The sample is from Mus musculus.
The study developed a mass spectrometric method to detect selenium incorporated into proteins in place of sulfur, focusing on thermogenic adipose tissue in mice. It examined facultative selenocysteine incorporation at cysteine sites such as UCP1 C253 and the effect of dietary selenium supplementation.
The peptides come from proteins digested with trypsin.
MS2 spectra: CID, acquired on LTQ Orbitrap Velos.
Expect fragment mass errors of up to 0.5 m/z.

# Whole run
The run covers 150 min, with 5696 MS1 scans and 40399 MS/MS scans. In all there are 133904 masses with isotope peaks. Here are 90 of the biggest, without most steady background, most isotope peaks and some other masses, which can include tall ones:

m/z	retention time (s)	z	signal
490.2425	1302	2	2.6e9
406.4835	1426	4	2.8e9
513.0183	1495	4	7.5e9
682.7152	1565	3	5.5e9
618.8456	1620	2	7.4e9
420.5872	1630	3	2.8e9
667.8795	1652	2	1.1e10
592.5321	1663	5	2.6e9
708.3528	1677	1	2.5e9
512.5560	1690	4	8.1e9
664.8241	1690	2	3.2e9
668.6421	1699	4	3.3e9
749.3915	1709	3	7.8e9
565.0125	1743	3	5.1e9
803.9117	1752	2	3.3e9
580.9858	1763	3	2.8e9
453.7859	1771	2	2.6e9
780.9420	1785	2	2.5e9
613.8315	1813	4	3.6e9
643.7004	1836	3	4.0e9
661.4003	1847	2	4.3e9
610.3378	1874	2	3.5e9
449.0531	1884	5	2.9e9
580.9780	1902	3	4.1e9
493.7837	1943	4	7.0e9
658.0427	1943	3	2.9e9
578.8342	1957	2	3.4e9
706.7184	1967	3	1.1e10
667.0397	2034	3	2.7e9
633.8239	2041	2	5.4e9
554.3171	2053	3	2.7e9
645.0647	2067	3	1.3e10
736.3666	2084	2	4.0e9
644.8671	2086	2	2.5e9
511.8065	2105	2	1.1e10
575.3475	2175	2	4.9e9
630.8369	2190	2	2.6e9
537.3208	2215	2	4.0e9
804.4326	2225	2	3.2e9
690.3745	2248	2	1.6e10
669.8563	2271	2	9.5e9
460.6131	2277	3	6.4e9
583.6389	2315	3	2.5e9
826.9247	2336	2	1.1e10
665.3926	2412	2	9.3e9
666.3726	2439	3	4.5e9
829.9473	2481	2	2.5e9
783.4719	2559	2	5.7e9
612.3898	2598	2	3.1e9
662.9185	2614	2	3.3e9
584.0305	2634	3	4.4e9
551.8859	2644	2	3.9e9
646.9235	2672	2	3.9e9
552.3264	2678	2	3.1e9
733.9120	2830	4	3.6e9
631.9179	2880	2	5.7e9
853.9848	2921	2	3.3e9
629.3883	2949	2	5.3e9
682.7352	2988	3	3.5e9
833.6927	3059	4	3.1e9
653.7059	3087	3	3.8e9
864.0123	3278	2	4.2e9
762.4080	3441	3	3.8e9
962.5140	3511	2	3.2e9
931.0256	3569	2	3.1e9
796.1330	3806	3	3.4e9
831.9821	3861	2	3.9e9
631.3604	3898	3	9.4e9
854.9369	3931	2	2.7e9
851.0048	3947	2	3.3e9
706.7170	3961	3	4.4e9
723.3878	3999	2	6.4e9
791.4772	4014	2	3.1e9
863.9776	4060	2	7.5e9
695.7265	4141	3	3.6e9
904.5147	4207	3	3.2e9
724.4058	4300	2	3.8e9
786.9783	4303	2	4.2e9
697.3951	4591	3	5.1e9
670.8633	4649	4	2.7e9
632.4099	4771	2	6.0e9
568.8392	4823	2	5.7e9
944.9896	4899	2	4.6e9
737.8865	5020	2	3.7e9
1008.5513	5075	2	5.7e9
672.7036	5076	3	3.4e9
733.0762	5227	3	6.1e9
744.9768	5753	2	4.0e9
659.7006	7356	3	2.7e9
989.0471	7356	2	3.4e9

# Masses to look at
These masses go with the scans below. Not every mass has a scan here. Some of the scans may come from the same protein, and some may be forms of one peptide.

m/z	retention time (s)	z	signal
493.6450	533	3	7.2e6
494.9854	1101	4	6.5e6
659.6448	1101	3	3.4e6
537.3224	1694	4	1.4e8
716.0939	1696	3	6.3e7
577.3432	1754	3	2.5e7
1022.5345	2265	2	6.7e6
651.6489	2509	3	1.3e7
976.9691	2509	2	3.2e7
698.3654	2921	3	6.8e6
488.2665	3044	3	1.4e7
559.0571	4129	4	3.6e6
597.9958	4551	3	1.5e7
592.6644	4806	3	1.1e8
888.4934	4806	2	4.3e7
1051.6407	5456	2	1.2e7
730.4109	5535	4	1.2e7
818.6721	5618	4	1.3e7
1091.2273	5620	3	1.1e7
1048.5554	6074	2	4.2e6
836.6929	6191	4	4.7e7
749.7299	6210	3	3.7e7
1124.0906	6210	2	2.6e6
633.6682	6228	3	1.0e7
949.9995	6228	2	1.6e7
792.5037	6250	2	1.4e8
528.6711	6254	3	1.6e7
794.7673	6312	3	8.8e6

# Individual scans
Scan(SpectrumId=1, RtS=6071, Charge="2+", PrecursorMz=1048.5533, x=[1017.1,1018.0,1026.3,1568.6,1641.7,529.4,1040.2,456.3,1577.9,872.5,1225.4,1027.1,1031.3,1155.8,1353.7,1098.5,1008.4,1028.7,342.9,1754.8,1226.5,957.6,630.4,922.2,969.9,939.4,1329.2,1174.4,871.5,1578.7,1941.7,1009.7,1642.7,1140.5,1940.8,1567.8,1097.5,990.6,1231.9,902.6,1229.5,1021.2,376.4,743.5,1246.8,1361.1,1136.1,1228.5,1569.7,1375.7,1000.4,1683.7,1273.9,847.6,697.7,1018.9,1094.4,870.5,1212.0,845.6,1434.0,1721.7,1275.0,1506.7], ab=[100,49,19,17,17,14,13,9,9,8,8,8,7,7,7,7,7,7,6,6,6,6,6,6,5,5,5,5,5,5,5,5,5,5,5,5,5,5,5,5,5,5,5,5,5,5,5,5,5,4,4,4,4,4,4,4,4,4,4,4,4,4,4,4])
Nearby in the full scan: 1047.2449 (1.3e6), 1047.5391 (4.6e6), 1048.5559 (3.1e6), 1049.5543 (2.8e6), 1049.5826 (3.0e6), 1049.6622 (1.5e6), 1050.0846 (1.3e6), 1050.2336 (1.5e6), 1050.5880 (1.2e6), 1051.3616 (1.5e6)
Ion assignments: 376.4 y1+; 529.4 b3+; 630.4 b4+; 743.5 b5+; 871.5 b6+; 1097.5 y6+; 1225.4 y7+; 1226.5 y7+ isotope; 1353.7 y8+; 1567.8 y10+
Best match: [TMT6plex]-LADTLQQC[Nethylmaleimide]FMNTK[TMT6plex] [90%]
From: FYVE and coiled-coil domain-containing protein 1 (Fyco1, Q8VDC1)

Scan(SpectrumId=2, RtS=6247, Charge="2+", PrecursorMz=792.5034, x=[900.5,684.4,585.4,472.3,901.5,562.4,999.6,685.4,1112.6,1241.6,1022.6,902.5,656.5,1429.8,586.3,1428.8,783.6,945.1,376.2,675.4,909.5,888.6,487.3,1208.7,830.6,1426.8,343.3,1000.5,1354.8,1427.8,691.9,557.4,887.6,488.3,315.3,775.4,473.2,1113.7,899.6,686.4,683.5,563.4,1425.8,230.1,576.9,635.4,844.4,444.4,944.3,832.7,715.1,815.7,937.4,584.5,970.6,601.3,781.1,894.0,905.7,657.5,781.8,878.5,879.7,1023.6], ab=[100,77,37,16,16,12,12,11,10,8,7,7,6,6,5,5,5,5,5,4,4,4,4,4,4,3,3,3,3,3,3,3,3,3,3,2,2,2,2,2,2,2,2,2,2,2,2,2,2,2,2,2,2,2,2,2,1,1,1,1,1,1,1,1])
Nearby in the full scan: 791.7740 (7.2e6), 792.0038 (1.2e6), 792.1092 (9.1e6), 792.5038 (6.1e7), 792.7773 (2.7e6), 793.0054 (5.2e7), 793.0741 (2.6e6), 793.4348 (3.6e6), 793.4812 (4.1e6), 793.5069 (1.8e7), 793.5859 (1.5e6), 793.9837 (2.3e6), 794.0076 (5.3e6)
Ion assignments: 315.3 a1+; 343.3 b1+; 376.2 y1+; 472.3 b2+; 473.2 b2+ isotope; 557.4 a3+; 562.4 y2+; 563.4 y2+ isotope; 585.4 b3+; 586.3 b3+ isotope; 656.5 a4+; 675.4 y3+; 684.4 b4+; 685.4 b4+ isotope; 783.6 parent-H2O++; 900.5 y5+; 901.5 y5+ isotope; 909.5 b6+; 999.6 y6+; 1000.5 y6+ isotope; 1022.6 b7+; 1023.6 b7+ isotope; 1112.6 y7+; 1113.7 y7+ isotope; 1208.7 b8+; 1241.6 y8+
Best match: [TMT6plex]-LELVPQIWK[TMT6plex] [99%]
From: Small ribosomal subunit protein mS39 (Ptcd3, Q14C51)

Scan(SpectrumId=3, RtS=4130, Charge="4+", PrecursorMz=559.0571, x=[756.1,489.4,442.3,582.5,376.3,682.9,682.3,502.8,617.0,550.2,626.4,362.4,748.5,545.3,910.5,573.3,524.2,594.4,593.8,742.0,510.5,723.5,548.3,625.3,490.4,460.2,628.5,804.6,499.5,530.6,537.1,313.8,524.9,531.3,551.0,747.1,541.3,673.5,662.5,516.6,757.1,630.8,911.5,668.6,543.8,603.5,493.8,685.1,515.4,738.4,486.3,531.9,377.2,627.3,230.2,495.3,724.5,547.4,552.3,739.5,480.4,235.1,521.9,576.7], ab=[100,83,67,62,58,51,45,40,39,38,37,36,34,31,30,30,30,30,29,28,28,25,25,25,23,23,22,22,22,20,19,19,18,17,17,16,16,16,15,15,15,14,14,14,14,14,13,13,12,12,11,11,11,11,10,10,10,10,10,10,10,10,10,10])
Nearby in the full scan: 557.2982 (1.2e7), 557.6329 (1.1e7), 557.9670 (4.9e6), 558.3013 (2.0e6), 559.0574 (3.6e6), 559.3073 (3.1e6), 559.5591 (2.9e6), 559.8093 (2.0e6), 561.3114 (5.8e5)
Ion assignments: 362.4 y4++; 376.3 y1+; 377.2 y1+ isotope; 442.3 y9+++; 460.2 b2-H2O+; 489.4 y2+; 490.4 y2+ isotope; 515.4 b7-H2O++; 524.2 b7++; 582.5 b13+++; 593.8 y8++; 617.0 b9++; 625.3 b3+; 626.4 y3+; 627.3 y3+ isotope; 662.5 y9++; 682.3 b10++; 723.5 y4+; 724.5 y4+ isotope; 738.4 b4+; 748.5 y11++; 756.1 b11++; 804.6 b12++; 910.5 b6+; 911.5 b6+ isotope
Best match: [TMT6plex]-TFFIGDHANMFPHLK[TMT6plex] [99%]
From: UDP-N-acetylglucosamine--peptide N-acetylglucosaminyltransferase 110 kDa subunit (Ogt, Q8CGY8)

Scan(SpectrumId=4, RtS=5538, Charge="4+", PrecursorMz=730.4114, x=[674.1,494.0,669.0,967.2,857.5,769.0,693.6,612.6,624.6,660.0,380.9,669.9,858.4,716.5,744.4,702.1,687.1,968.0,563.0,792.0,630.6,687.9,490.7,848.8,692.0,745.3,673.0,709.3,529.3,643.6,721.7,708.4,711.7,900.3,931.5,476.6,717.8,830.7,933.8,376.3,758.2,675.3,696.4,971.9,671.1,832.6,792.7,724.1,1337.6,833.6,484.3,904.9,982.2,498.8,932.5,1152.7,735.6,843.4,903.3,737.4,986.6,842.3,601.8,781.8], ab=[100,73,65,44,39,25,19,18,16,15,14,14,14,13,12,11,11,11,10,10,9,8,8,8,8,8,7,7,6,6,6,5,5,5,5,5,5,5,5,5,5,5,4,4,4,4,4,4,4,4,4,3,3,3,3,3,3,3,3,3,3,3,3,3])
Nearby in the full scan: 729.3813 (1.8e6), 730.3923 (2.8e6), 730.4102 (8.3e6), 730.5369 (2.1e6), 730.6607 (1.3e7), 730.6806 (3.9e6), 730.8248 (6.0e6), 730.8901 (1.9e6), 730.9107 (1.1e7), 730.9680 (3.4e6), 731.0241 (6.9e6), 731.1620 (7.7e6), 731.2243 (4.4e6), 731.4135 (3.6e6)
Ion assignments: 376.3 y1+; 380.9 y4++; 490.7 y11+++; 494.0 y6++; 563.0 b7++; 612.6 b8++; 630.6 y9++; 669.0 b9++; 687.1 y10++; 716.5 b10-H2O++; 735.6 y11++; 792.0 y12++; 830.7 b12++; 967.2 b15++; 986.6 y6+
Best match: [TMT6plex]-MRDSYIEVLLPLGTDPELRDK[TMT6plex] [99%]
From: Acyl-coenzyme A thioesterase 9, mitochondrial (Acot9, Q9R0X4)

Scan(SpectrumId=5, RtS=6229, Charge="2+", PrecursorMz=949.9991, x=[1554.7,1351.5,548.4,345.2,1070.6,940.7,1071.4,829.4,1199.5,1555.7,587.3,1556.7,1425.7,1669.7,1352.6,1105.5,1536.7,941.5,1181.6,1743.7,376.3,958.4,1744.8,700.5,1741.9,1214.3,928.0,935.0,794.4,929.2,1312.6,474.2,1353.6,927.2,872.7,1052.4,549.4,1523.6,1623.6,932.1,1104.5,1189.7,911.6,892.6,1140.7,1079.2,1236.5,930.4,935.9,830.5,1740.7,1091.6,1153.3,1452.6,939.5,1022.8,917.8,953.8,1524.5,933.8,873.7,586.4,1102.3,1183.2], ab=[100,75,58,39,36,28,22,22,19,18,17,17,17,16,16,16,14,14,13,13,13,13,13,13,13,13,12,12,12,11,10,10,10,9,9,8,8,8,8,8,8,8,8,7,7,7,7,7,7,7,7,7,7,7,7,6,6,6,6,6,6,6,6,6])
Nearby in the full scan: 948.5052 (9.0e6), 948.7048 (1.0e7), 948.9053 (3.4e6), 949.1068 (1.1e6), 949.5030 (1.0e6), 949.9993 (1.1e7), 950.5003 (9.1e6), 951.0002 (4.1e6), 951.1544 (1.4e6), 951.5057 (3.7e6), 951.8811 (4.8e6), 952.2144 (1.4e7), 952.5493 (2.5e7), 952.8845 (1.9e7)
Ion assignments: 345.2 b1+; 376.3 y1+; 474.2 b2+; 548.4 y3+; 549.4 y3+ isotope; 587.3 b3+; 700.5 b4+; 794.4 y5+; 829.4 b5+; 830.5 b5+ isotope; 958.4 b6+; 1070.6 y7+; 1105.5 b7+; 1181.6 y8-H2O+; 1199.5 y8+; 1236.5 b8+; 1312.6 y9+; 1351.5 b9+; 1352.6 b9+ isotope; 1425.7 y10+; 1452.6 b10+; 1523.6 b11+; 1524.5 b11+ isotope; 1536.7 y11-H2O+; 1554.7 y11+; 1555.7 y11+ isotope
Best match: [TMT6plex]-N[Deamidated]ELLEEFMDTAK[TMT6plex] [98%]
From: Small ribosomal subunit protein mS39 (Ptcd3, Q14C51)

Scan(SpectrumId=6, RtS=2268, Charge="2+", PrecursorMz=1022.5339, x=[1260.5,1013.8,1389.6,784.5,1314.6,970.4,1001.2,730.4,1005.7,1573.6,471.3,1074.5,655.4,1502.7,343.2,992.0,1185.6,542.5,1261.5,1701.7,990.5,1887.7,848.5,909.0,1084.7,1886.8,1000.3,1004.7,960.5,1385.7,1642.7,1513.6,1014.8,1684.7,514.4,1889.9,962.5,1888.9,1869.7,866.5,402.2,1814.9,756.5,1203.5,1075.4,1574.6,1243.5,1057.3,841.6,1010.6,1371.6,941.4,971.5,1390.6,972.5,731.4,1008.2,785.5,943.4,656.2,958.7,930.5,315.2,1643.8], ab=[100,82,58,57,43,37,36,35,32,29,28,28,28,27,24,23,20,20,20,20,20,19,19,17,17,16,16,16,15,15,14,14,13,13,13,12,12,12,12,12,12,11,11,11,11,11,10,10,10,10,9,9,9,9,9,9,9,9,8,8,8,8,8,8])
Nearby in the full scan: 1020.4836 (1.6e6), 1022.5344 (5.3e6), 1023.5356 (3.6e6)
Ion assignments: 315.2 a1+; 343.2 b1+; 402.2 y3+; 471.3 b2+; 514.4 a3+; 542.5 b3+; 655.4 b4+; 730.4 y6+; 731.4 y6+ isotope; 756.5 a5+; 784.5 b5+; 785.5 b5+ isotope; 841.6 b6+; 943.4 y8-NH3+; 960.5 y8+; 970.4 b7+; 971.5 b7+ isotope; 1013.8 parent-H2O++; 1074.5 y9+; 1075.4 y9+ isotope; 1185.6 b9+; 1203.5 y10+; 1243.5 y11-NH3+; 1260.5 y11+; 1261.5 y11+ isotope; 1314.6 b10+; 1371.6 y12-H2O+; 1385.7 b11+; 1389.6 y12+; 1390.6 y12+ isotope; 1502.7 y13+; 1513.6 b12+; 1573.6 y14+; 1574.6 y14+ isotope; 1642.7 b13+; 1643.8 b13+ isotope; 1701.7 y15+
Best match: [TMT6plex]-LQALEGENTEAQELNR [99%]
From: FYVE and coiled-coil domain-containing protein 1 (Fyco1, Q8VDC1)

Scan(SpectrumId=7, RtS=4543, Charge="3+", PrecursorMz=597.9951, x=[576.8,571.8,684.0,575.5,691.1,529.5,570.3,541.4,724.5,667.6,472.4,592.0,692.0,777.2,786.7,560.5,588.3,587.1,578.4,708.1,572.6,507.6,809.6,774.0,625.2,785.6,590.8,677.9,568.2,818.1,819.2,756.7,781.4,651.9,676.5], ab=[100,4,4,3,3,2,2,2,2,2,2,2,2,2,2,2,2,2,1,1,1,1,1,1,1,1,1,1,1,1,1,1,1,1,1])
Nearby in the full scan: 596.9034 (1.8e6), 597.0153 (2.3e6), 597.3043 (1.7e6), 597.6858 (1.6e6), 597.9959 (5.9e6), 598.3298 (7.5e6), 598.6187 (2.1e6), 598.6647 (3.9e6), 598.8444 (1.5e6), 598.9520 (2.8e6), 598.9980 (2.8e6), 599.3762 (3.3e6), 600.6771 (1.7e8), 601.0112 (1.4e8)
Ion assignments: 529.5 b3+; 724.5 y12++
Best match: [TMT6plex]-DALREEVLM[Oxidation]LMAR [85%]; alternatively [TMT6plex]-DALREEVLMLM[Oxidation]AR [5%]
Positional isomers that this scan does not fully resolve.
From: Small ribosomal subunit protein mS39 (Ptcd3, Q14C51)

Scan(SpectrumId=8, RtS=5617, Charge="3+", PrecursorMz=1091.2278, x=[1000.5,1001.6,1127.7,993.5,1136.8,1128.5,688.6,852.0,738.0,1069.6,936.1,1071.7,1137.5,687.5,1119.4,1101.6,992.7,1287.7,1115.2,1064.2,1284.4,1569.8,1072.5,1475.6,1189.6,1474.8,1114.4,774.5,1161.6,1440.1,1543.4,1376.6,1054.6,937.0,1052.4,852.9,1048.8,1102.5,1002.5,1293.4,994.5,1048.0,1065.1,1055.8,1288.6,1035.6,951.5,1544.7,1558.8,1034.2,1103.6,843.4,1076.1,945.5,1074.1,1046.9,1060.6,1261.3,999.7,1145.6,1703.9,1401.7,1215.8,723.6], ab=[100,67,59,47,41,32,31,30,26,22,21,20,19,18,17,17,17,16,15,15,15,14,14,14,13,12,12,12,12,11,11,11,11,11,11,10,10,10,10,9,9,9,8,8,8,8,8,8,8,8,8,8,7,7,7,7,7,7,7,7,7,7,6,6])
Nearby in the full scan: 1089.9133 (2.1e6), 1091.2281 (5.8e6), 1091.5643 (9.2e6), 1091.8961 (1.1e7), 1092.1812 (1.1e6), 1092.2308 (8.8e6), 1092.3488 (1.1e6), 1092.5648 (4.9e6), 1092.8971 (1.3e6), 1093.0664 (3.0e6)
Ion assignments: 687.5 y4+; 688.6 b10++; 738.0 b11++; 774.5 y5+; 852.0 b12++; 936.1 b14++; 951.5 b6+; 1000.5 y7+; 1001.6 y7+ isotope; 1052.4 b7+; 1101.6 y8+; 1102.5 y8+ isotope; 1127.7 b17-H2O++; 1136.8 b17++; 1189.6 b8+; 1287.7 y9+; 1288.6 y9+ isotope; 1293.4 b20++; 1401.7 y10+; 1474.8 b11+; 1475.6 b11+ isotope; 1569.8 y12+
Best match: [TMT6plex]-AFQFVETHGEVC[Nethylmaleimide]PANWTPESPTIK[TMT6plex] [99%]
From: Thioredoxin-dependent peroxide reductase, mitochondrial (Prdx3, P20108)

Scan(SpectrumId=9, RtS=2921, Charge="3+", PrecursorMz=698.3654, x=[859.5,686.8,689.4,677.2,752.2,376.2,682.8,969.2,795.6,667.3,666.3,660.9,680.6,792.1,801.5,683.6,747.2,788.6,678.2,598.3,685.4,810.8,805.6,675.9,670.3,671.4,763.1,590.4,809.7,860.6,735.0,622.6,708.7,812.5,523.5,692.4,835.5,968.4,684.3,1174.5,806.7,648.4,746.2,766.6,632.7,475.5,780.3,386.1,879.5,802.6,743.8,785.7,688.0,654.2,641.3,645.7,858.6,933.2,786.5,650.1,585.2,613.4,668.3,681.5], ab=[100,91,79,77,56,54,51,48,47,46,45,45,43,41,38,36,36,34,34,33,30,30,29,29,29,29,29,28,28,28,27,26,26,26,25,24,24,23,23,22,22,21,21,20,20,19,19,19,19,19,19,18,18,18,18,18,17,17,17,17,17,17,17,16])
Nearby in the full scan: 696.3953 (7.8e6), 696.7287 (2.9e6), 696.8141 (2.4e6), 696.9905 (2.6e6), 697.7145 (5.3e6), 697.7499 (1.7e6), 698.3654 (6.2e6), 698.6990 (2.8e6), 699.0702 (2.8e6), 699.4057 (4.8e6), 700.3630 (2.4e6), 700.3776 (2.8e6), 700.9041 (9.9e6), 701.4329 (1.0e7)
Ion assignments: 376.2 y1+; 590.4 y3+ or a3+; 677.2 y4+; 678.2 y4+ isotope; 692.4 parent-H2O+++; 708.7 b9++; 747.2 b4+; 752.2 b10++; 805.6 y5+; 809.7 b11++; 859.5 b12++; 1174.5 b7+
Best match: [TMT6plex]-QFLEC[Nethylmaleimide]AQNQSDVK[TMT6plex] [99%]
From: Coiled-coil-helix-coiled-coil-helix domain-containing protein 2 (Chchd2, Q9D1L0)

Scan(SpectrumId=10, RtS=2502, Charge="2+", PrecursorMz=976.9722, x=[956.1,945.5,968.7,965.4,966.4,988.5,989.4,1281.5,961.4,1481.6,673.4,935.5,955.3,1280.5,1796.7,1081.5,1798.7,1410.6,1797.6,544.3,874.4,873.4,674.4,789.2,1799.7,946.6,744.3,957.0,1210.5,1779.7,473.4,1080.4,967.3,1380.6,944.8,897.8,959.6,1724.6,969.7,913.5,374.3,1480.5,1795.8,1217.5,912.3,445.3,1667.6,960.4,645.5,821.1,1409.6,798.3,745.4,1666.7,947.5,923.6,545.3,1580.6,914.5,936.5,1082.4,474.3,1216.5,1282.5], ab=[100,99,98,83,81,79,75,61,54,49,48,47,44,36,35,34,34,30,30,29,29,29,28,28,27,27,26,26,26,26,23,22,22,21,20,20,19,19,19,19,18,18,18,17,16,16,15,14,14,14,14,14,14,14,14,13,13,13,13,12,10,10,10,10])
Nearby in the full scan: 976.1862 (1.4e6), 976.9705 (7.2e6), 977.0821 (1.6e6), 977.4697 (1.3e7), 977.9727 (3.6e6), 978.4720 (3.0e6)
Ion assignments: 374.3 b2+; 445.3 a3+; 473.4 b3+; 544.3 b4+; 545.3 b4+ isotope; 673.4 b5+; 744.3 b6+; 745.4 b6+ isotope; 873.4 b7+; 965.4 y7+; 988.5 b8+; 1080.4 y8+; 1216.5 b9+; 1280.5 y10+; 1409.6 y11+; 1480.5 y12+; 1666.7 y14+; 1667.6 y14+ isotope
Best match: [TMT6plex]-GSVAEAEDC[Nethylmaleimide]YNTALR [99%]
From: UDP-N-acetylglucosamine--peptide N-acetylglucosaminyltransferase 110 kDa subunit (Ogt, Q8CGY8)

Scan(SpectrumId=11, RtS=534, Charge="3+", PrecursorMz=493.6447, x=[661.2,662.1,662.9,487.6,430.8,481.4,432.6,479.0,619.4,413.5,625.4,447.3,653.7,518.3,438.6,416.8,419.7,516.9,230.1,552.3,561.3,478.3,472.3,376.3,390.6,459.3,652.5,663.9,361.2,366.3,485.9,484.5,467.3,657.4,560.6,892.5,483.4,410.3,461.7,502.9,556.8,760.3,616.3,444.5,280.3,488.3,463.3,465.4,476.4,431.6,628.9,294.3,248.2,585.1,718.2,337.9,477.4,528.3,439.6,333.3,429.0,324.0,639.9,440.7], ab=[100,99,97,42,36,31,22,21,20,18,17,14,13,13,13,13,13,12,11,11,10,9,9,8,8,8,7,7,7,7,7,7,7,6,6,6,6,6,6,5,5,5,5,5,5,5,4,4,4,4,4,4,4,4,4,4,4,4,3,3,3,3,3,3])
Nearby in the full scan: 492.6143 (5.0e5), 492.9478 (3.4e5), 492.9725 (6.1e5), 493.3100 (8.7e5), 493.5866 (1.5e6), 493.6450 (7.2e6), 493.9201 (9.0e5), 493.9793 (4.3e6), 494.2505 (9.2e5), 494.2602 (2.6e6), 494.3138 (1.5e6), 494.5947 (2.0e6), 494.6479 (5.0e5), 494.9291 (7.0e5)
Ion assignments: 376.3 y1+; 430.8 b4++; 447.3 y2+; 472.3 b5-H2O++; 481.4 b5++; 487.6 parent-H2O+++; 516.9 b6++; 518.3 y3+; 552.3 b7++; 619.4 y4+; 892.5 y7+
Best match: [TMT6plex]-K[TMT6plex]SGETAAK[TMT6plex] [99%]
From: Small ribosomal subunit protein mS39 (Ptcd3, Q14C51)

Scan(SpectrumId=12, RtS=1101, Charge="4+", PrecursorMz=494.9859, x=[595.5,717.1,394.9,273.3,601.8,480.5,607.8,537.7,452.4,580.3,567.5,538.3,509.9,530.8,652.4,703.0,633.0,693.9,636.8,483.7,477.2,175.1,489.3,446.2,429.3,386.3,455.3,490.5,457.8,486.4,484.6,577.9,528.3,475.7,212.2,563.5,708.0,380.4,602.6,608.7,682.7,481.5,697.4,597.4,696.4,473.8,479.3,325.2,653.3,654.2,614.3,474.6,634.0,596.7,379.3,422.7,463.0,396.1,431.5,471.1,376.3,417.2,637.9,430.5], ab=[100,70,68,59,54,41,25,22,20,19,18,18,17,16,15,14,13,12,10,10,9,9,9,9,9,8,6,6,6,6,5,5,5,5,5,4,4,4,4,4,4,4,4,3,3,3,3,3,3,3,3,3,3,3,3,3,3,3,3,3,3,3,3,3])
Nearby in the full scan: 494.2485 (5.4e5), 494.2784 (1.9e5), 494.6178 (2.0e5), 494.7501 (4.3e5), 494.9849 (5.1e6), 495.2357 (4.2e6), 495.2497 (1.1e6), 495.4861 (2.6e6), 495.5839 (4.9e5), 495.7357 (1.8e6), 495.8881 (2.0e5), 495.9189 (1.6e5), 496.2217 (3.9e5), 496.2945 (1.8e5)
Ion assignments: 175.1 y1+; 273.3 y4++; 386.3 b1+; 394.9 y6++; 429.3 y3-NH3+; 430.5 y3-NH3+ isotope; 446.2 y3+; 452.4 y7++; 480.5 b5++; 509.9 y8++; 537.7 b6++; 567.5 y9++; 595.5 b7++; 601.8 b12+++; 614.3 b2+; 633.0 y10++; 652.4 b8++; 717.1 b9++
Best match: [TMT6plex]-RC[Nethylmaleimide]VMDDDNEVRDR [99%]
From: Coatomer subunit gamma-1 (Copg1, Q9QZE5)

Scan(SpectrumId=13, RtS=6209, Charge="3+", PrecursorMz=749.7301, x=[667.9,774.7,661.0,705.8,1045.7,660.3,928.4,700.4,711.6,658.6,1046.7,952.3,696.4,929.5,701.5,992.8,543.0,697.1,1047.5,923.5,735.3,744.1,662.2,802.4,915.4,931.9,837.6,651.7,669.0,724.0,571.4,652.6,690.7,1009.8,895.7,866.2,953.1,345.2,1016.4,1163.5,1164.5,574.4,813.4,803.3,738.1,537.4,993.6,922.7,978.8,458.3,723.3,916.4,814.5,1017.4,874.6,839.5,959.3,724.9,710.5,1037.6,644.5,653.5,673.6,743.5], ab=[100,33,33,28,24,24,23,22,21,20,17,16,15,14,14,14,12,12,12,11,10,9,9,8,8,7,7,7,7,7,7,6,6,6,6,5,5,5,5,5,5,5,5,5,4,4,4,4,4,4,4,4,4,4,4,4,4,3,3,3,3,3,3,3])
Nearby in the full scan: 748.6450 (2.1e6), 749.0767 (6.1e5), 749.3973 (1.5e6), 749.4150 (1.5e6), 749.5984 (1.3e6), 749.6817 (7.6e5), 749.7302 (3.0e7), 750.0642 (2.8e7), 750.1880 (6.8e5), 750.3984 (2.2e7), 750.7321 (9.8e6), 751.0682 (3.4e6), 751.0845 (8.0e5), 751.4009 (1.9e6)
Ion assignments: 345.2 b1+; 458.3 b2+; 543.0 b7++; 571.4 b3+; 574.4 y5+; 660.3 y10++; 667.9 b14+++; 700.4 b4+; 705.8 b15+++; 744.1 parent-H2O+++; 774.7 y12++; 802.4 y6+; 803.3 y6+ isotope; 813.4 b5+; 837.6 b11++; 866.2 b12++; 895.7 y14++; 915.4 y7+; 916.4 y7+ isotope; 928.4 b6+; 929.5 b6+ isotope; 952.3 y15++; 1016.4 y8+; 1017.4 y8+ isotope; 1163.5 y9+
Best match: [TMT6plex]-DLLEIDRFTIC[Nethylmaleimide]GNRID [99%]
From: Transmembrane anterior posterior transformation protein 1 (Tapt1, Q4VBD2)

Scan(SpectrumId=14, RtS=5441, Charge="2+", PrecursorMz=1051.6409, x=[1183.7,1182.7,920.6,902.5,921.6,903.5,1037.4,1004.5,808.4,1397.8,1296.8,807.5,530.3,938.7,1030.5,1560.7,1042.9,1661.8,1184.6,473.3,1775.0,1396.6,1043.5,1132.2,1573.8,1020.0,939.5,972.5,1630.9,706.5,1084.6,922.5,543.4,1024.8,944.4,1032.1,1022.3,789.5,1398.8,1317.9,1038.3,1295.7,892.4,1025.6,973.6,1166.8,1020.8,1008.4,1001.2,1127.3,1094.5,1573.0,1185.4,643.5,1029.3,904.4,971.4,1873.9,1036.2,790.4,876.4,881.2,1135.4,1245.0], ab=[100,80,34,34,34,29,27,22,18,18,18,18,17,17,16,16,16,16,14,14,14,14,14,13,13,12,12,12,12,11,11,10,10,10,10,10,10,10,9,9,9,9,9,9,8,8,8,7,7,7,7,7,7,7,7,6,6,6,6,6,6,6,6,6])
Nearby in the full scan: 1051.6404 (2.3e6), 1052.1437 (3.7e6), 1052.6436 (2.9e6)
Ion assignments: 473.3 y2+; 530.3 y3+; 543.4 b3+ or y8++; 643.5 y4+; 706.5 b4+; 789.5 b5-H2O+; 807.5 b5+; 902.5 b6-H2O+; 920.6 b6+; 972.5 y7+; 973.6 y7+ isotope; 1042.9 parent-H2O++; 1182.7 y9+; 1295.7 y10+; 1573.0 b12+
Best match: [TMT6plex]-VLTYTIPISNQLGPK[TMT6plex] [99%]
From: Protein Aster-A (Gramd1a, Q8VEF1)

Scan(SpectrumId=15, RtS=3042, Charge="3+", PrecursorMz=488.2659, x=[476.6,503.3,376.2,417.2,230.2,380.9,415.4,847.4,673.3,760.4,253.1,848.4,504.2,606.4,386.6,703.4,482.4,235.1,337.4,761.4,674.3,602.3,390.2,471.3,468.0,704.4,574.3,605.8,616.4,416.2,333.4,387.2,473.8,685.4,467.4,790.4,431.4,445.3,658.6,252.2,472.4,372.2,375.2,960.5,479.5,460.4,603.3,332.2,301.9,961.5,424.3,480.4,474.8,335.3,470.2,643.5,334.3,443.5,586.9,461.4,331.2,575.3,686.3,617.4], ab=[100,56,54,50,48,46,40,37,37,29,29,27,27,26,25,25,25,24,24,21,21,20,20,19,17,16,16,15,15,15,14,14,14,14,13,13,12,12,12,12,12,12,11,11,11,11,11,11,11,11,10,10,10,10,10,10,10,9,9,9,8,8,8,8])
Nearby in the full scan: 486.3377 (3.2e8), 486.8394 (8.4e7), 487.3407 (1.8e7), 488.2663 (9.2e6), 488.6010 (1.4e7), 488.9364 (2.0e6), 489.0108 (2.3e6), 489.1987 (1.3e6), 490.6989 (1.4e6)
Ion assignments: 235.1 y2-H2O+; 253.1 y2+; 337.4 y6++; 380.9 y7++; 390.2 y3+; 415.4 b5-H2O++; 424.3 b5++; 431.4 y8++; 482.4 parent-H2O+++; 503.3 y4+; 574.3 a2+; 602.3 b2+; 605.8 b8++; 616.4 y5+; 617.4 y5+ isotope; 673.3 y6+; 674.3 y6+ isotope; 685.4 b3-H2O+; 686.3 b3-H2O+ isotope; 703.4 b3+; 760.4 y7+; 790.4 b4+; 847.4 b5+; 960.5 b6+
Best match: [TMT6plex]-WWTSGILHPH [99%]
From: a variant or close relative of Acyl-CoA dehydrogenase family member 10 (Acad10, Q8K370)

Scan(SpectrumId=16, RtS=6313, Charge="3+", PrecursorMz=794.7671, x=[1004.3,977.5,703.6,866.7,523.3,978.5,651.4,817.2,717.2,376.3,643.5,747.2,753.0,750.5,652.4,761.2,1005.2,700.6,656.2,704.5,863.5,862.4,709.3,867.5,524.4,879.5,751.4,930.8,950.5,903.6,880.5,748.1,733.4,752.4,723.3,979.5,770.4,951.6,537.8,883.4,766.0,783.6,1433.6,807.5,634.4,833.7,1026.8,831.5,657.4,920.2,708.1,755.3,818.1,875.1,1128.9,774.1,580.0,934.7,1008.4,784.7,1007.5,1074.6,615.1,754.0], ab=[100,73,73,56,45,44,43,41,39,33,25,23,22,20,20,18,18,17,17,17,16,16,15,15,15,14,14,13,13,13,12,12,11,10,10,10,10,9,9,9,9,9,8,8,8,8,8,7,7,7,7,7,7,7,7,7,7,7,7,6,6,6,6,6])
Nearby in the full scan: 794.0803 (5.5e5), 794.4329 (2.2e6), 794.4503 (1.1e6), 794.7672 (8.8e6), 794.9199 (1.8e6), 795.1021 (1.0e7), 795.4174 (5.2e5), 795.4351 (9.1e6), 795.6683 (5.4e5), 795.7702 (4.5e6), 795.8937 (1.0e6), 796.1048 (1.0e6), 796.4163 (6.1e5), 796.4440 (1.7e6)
Ion assignments: 376.3 y1+; 523.3 y2+; 524.4 y2+ isotope; 537.8 b8++; 615.1 b10++; 643.5 b11++; 651.4 y3+; 652.4 y3+ isotope; 703.6 y11++; 717.2 b12++; 733.4 b5+; 750.5 y4+; 761.2 y12++; 817.2 b14++; 862.4 b6+; 866.7 b15++; 879.5 y5+; 930.8 b16++; 950.5 y6+; 951.6 y6+ isotope; 977.5 b7+; 978.5 b7+ isotope; 1004.3 b17++; 1074.6 b8+
Best match: [TMT6plex]-SVFGLEDPPGGFAEVQFK[TMT6plex] [99%]
From: a variant or close relative of Acyl-CoA dehydrogenase family member 10 (Acad10, Q8K370)

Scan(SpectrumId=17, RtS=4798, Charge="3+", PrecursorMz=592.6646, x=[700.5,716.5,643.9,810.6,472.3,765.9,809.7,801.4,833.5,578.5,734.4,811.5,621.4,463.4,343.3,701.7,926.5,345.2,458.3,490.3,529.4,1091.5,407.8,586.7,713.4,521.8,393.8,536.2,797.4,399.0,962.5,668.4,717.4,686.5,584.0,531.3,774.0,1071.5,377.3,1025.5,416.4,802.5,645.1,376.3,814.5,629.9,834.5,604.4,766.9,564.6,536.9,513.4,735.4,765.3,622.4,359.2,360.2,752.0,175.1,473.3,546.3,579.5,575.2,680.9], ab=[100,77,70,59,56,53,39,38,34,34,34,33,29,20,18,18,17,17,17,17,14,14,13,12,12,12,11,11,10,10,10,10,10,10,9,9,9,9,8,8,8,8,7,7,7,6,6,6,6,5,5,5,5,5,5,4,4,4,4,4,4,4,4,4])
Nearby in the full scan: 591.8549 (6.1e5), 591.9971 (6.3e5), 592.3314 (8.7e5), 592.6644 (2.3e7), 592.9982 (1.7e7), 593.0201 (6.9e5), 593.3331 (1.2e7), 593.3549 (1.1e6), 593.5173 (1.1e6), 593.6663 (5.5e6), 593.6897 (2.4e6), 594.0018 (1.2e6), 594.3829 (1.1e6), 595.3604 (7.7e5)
Ion assignments: 175.1 y1+; 343.3 b4++; 345.2 b1+; 377.3 y3+; 407.8 b5++; 416.4 b2+; 463.4 b6-H2O++; 472.3 b6++ or y4-H2O+; 490.3 y4+; 521.8 b7++; 529.4 b3+; 546.3 y9++; 578.5 b8++; 586.7 parent-H2O+++; 604.4 y5-NH3+; 621.4 y5+; 622.4 y5+ isotope; 643.9 b9++; 668.4 b4-NH3+; 680.9 y11++; 700.5 b10++; 716.5 y12++; 734.4 y6+; 735.4 y6+ isotope; 765.9 b11++; 797.4 b5-NH3+; 801.4 b12++; 814.5 b5+; 833.5 y7+; 834.5 y7+ isotope; 926.5 b6-NH3+; 962.5 y8+; 1091.5 y9+
Best match: [TMT6plex]-DALREEVLMLMAR [99%]
From: Small ribosomal subunit protein mS39 (Ptcd3, Q14C51)

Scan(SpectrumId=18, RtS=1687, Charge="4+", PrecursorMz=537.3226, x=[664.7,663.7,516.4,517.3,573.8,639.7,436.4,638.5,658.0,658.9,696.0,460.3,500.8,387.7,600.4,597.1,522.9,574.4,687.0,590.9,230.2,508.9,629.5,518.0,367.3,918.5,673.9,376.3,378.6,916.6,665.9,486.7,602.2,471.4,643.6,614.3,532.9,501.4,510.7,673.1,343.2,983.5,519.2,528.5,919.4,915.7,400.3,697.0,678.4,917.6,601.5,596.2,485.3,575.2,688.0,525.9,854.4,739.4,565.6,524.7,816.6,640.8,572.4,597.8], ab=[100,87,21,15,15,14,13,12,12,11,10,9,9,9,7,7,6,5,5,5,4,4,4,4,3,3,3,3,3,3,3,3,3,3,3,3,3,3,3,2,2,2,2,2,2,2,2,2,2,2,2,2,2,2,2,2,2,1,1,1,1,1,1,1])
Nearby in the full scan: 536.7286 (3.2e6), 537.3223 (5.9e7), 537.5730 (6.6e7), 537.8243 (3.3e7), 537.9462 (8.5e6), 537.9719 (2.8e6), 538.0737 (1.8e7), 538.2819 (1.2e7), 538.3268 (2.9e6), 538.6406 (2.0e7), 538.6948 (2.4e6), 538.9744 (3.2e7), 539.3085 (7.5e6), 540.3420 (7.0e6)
Ion assignments: 343.2 b1+; 376.3 y1+; 436.4 b5++; 460.3 y3++; 471.4 b2+; 500.8 b6++; 516.4 y8+++; 573.8 y5++; 600.4 b3+; 601.5 b3+ isotope; 614.3 b8++; 638.5 y6++; 696.0 y7++
Best match: [TMT6plex]-IQERDELNWK[TMT6plex]K[TMT6plex] [99%]
From: Alpha-2-macroglobulin receptor-associated protein (Lrpap1, P55302)

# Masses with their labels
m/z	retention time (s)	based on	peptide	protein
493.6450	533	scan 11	[TMT6plex]-K[TMT6plex]SGETAAK[TMT6plex]	Ptcd3
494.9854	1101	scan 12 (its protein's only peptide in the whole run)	[TMT6plex]-RC[Nethylmaleimide]VMDDDNEVRDR	Copg1 (rests on one peptide)
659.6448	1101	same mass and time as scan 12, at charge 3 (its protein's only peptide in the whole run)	[TMT6plex]-RC[Nethylmaleimide]VMDDDNEVRDR	Copg1 (rests on one peptide)
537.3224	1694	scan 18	[TMT6plex]-IQERDELNWK[TMT6plex]K[TMT6plex]	Lrpap1
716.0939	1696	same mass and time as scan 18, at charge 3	[TMT6plex]-IQERDELNWK[TMT6plex]K[TMT6plex]	Lrpap1
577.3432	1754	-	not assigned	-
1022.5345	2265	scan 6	[TMT6plex]-LQALEGENTEAQELNR	Fyco1
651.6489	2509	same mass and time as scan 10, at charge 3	[TMT6plex]-GSVAEAEDC[Nethylmaleimide]YNTALR	Ogt
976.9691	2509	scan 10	[TMT6plex]-GSVAEAEDC[Nethylmaleimide]YNTALR	Ogt
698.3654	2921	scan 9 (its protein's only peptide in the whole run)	[TMT6plex]-QFLEC[Nethylmaleimide]AQNQSDVK[TMT6plex]	Chchd2 (rests on one peptide)
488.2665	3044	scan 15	[TMT6plex]-WWTSGILHPH	a variant or close relative of Acad10
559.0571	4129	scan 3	[TMT6plex]-TFFIGDHANMFPHLK[TMT6plex]	Ogt
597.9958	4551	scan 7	[TMT6plex]-DALREEVLM[Oxidation]LMAR (site uncertain)	Ptcd3
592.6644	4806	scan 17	[TMT6plex]-DALREEVLMLMAR	Ptcd3
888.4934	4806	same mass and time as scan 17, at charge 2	[TMT6plex]-DALREEVLMLMAR	Ptcd3
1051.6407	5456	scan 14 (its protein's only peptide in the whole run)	[TMT6plex]-VLTYTIPISNQLGPK[TMT6plex]	Gramd1a (rests on one peptide)
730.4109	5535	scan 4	[TMT6plex]-MRDSYIEVLLPLGTDPELRDK[TMT6plex]	Acot9
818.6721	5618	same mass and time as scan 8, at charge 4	[TMT6plex]-AFQFVETHGEVC[Nethylmaleimide]PANWTPESPTIK[TMT6plex]	Prdx3
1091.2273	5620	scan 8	[TMT6plex]-AFQFVETHGEVC[Nethylmaleimide]PANWTPESPTIK[TMT6plex]	Prdx3
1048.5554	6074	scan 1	[TMT6plex]-LADTLQQC[Nethylmaleimide]FMNTK[TMT6plex]	Fyco1
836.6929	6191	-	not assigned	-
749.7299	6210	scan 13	[TMT6plex]-DLLEIDRFTIC[Nethylmaleimide]GNRID	Tapt1
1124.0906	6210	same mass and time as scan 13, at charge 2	[TMT6plex]-DLLEIDRFTIC[Nethylmaleimide]GNRID	Tapt1
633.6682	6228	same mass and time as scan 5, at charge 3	[TMT6plex]-N[Deamidated]ELLEEFMDTAK[TMT6plex]	Ptcd3
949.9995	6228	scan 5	[TMT6plex]-N[Deamidated]ELLEEFMDTAK[TMT6plex]	Ptcd3
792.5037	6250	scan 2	[TMT6plex]-LELVPQIWK[TMT6plex]	Ptcd3
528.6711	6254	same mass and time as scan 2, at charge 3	[TMT6plex]-LELVPQIWK[TMT6plex]	Ptcd3
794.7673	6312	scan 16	[TMT6plex]-SVFGLEDPPGGFAEVQFK[TMT6plex]	a variant or close relative of Acad10

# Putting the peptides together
- Scans 1 and 6: 2 peptides of FYVE and coiled-coil domain-containing protein 1 (Fyco1, Q8VDC1). These scans cover residues 117-129 and 398-413 of its 1437 residues.
- Scans 2, 5, 7, 11 and 17: 4 peptides of Small ribosomal subunit protein mS39 (Ptcd3, Q14C51). These scans cover residues 112-119, 506-514, 525-537 and 608-619 of its 685 residues.
- Scans 3 and 10: 2 peptides of UDP-N-acetylglucosamine--peptide N-acetylglucosaminyltransferase 110 kDa subunit (Ogt, Q8CGY8). These scans cover residues 307-321 and 702-716 of its 1046 residues.
- Scans 15 and 16: 2 peptides of Acyl-CoA dehydrogenase family member 10 (Acad10, Q8K370) or of its close relatives.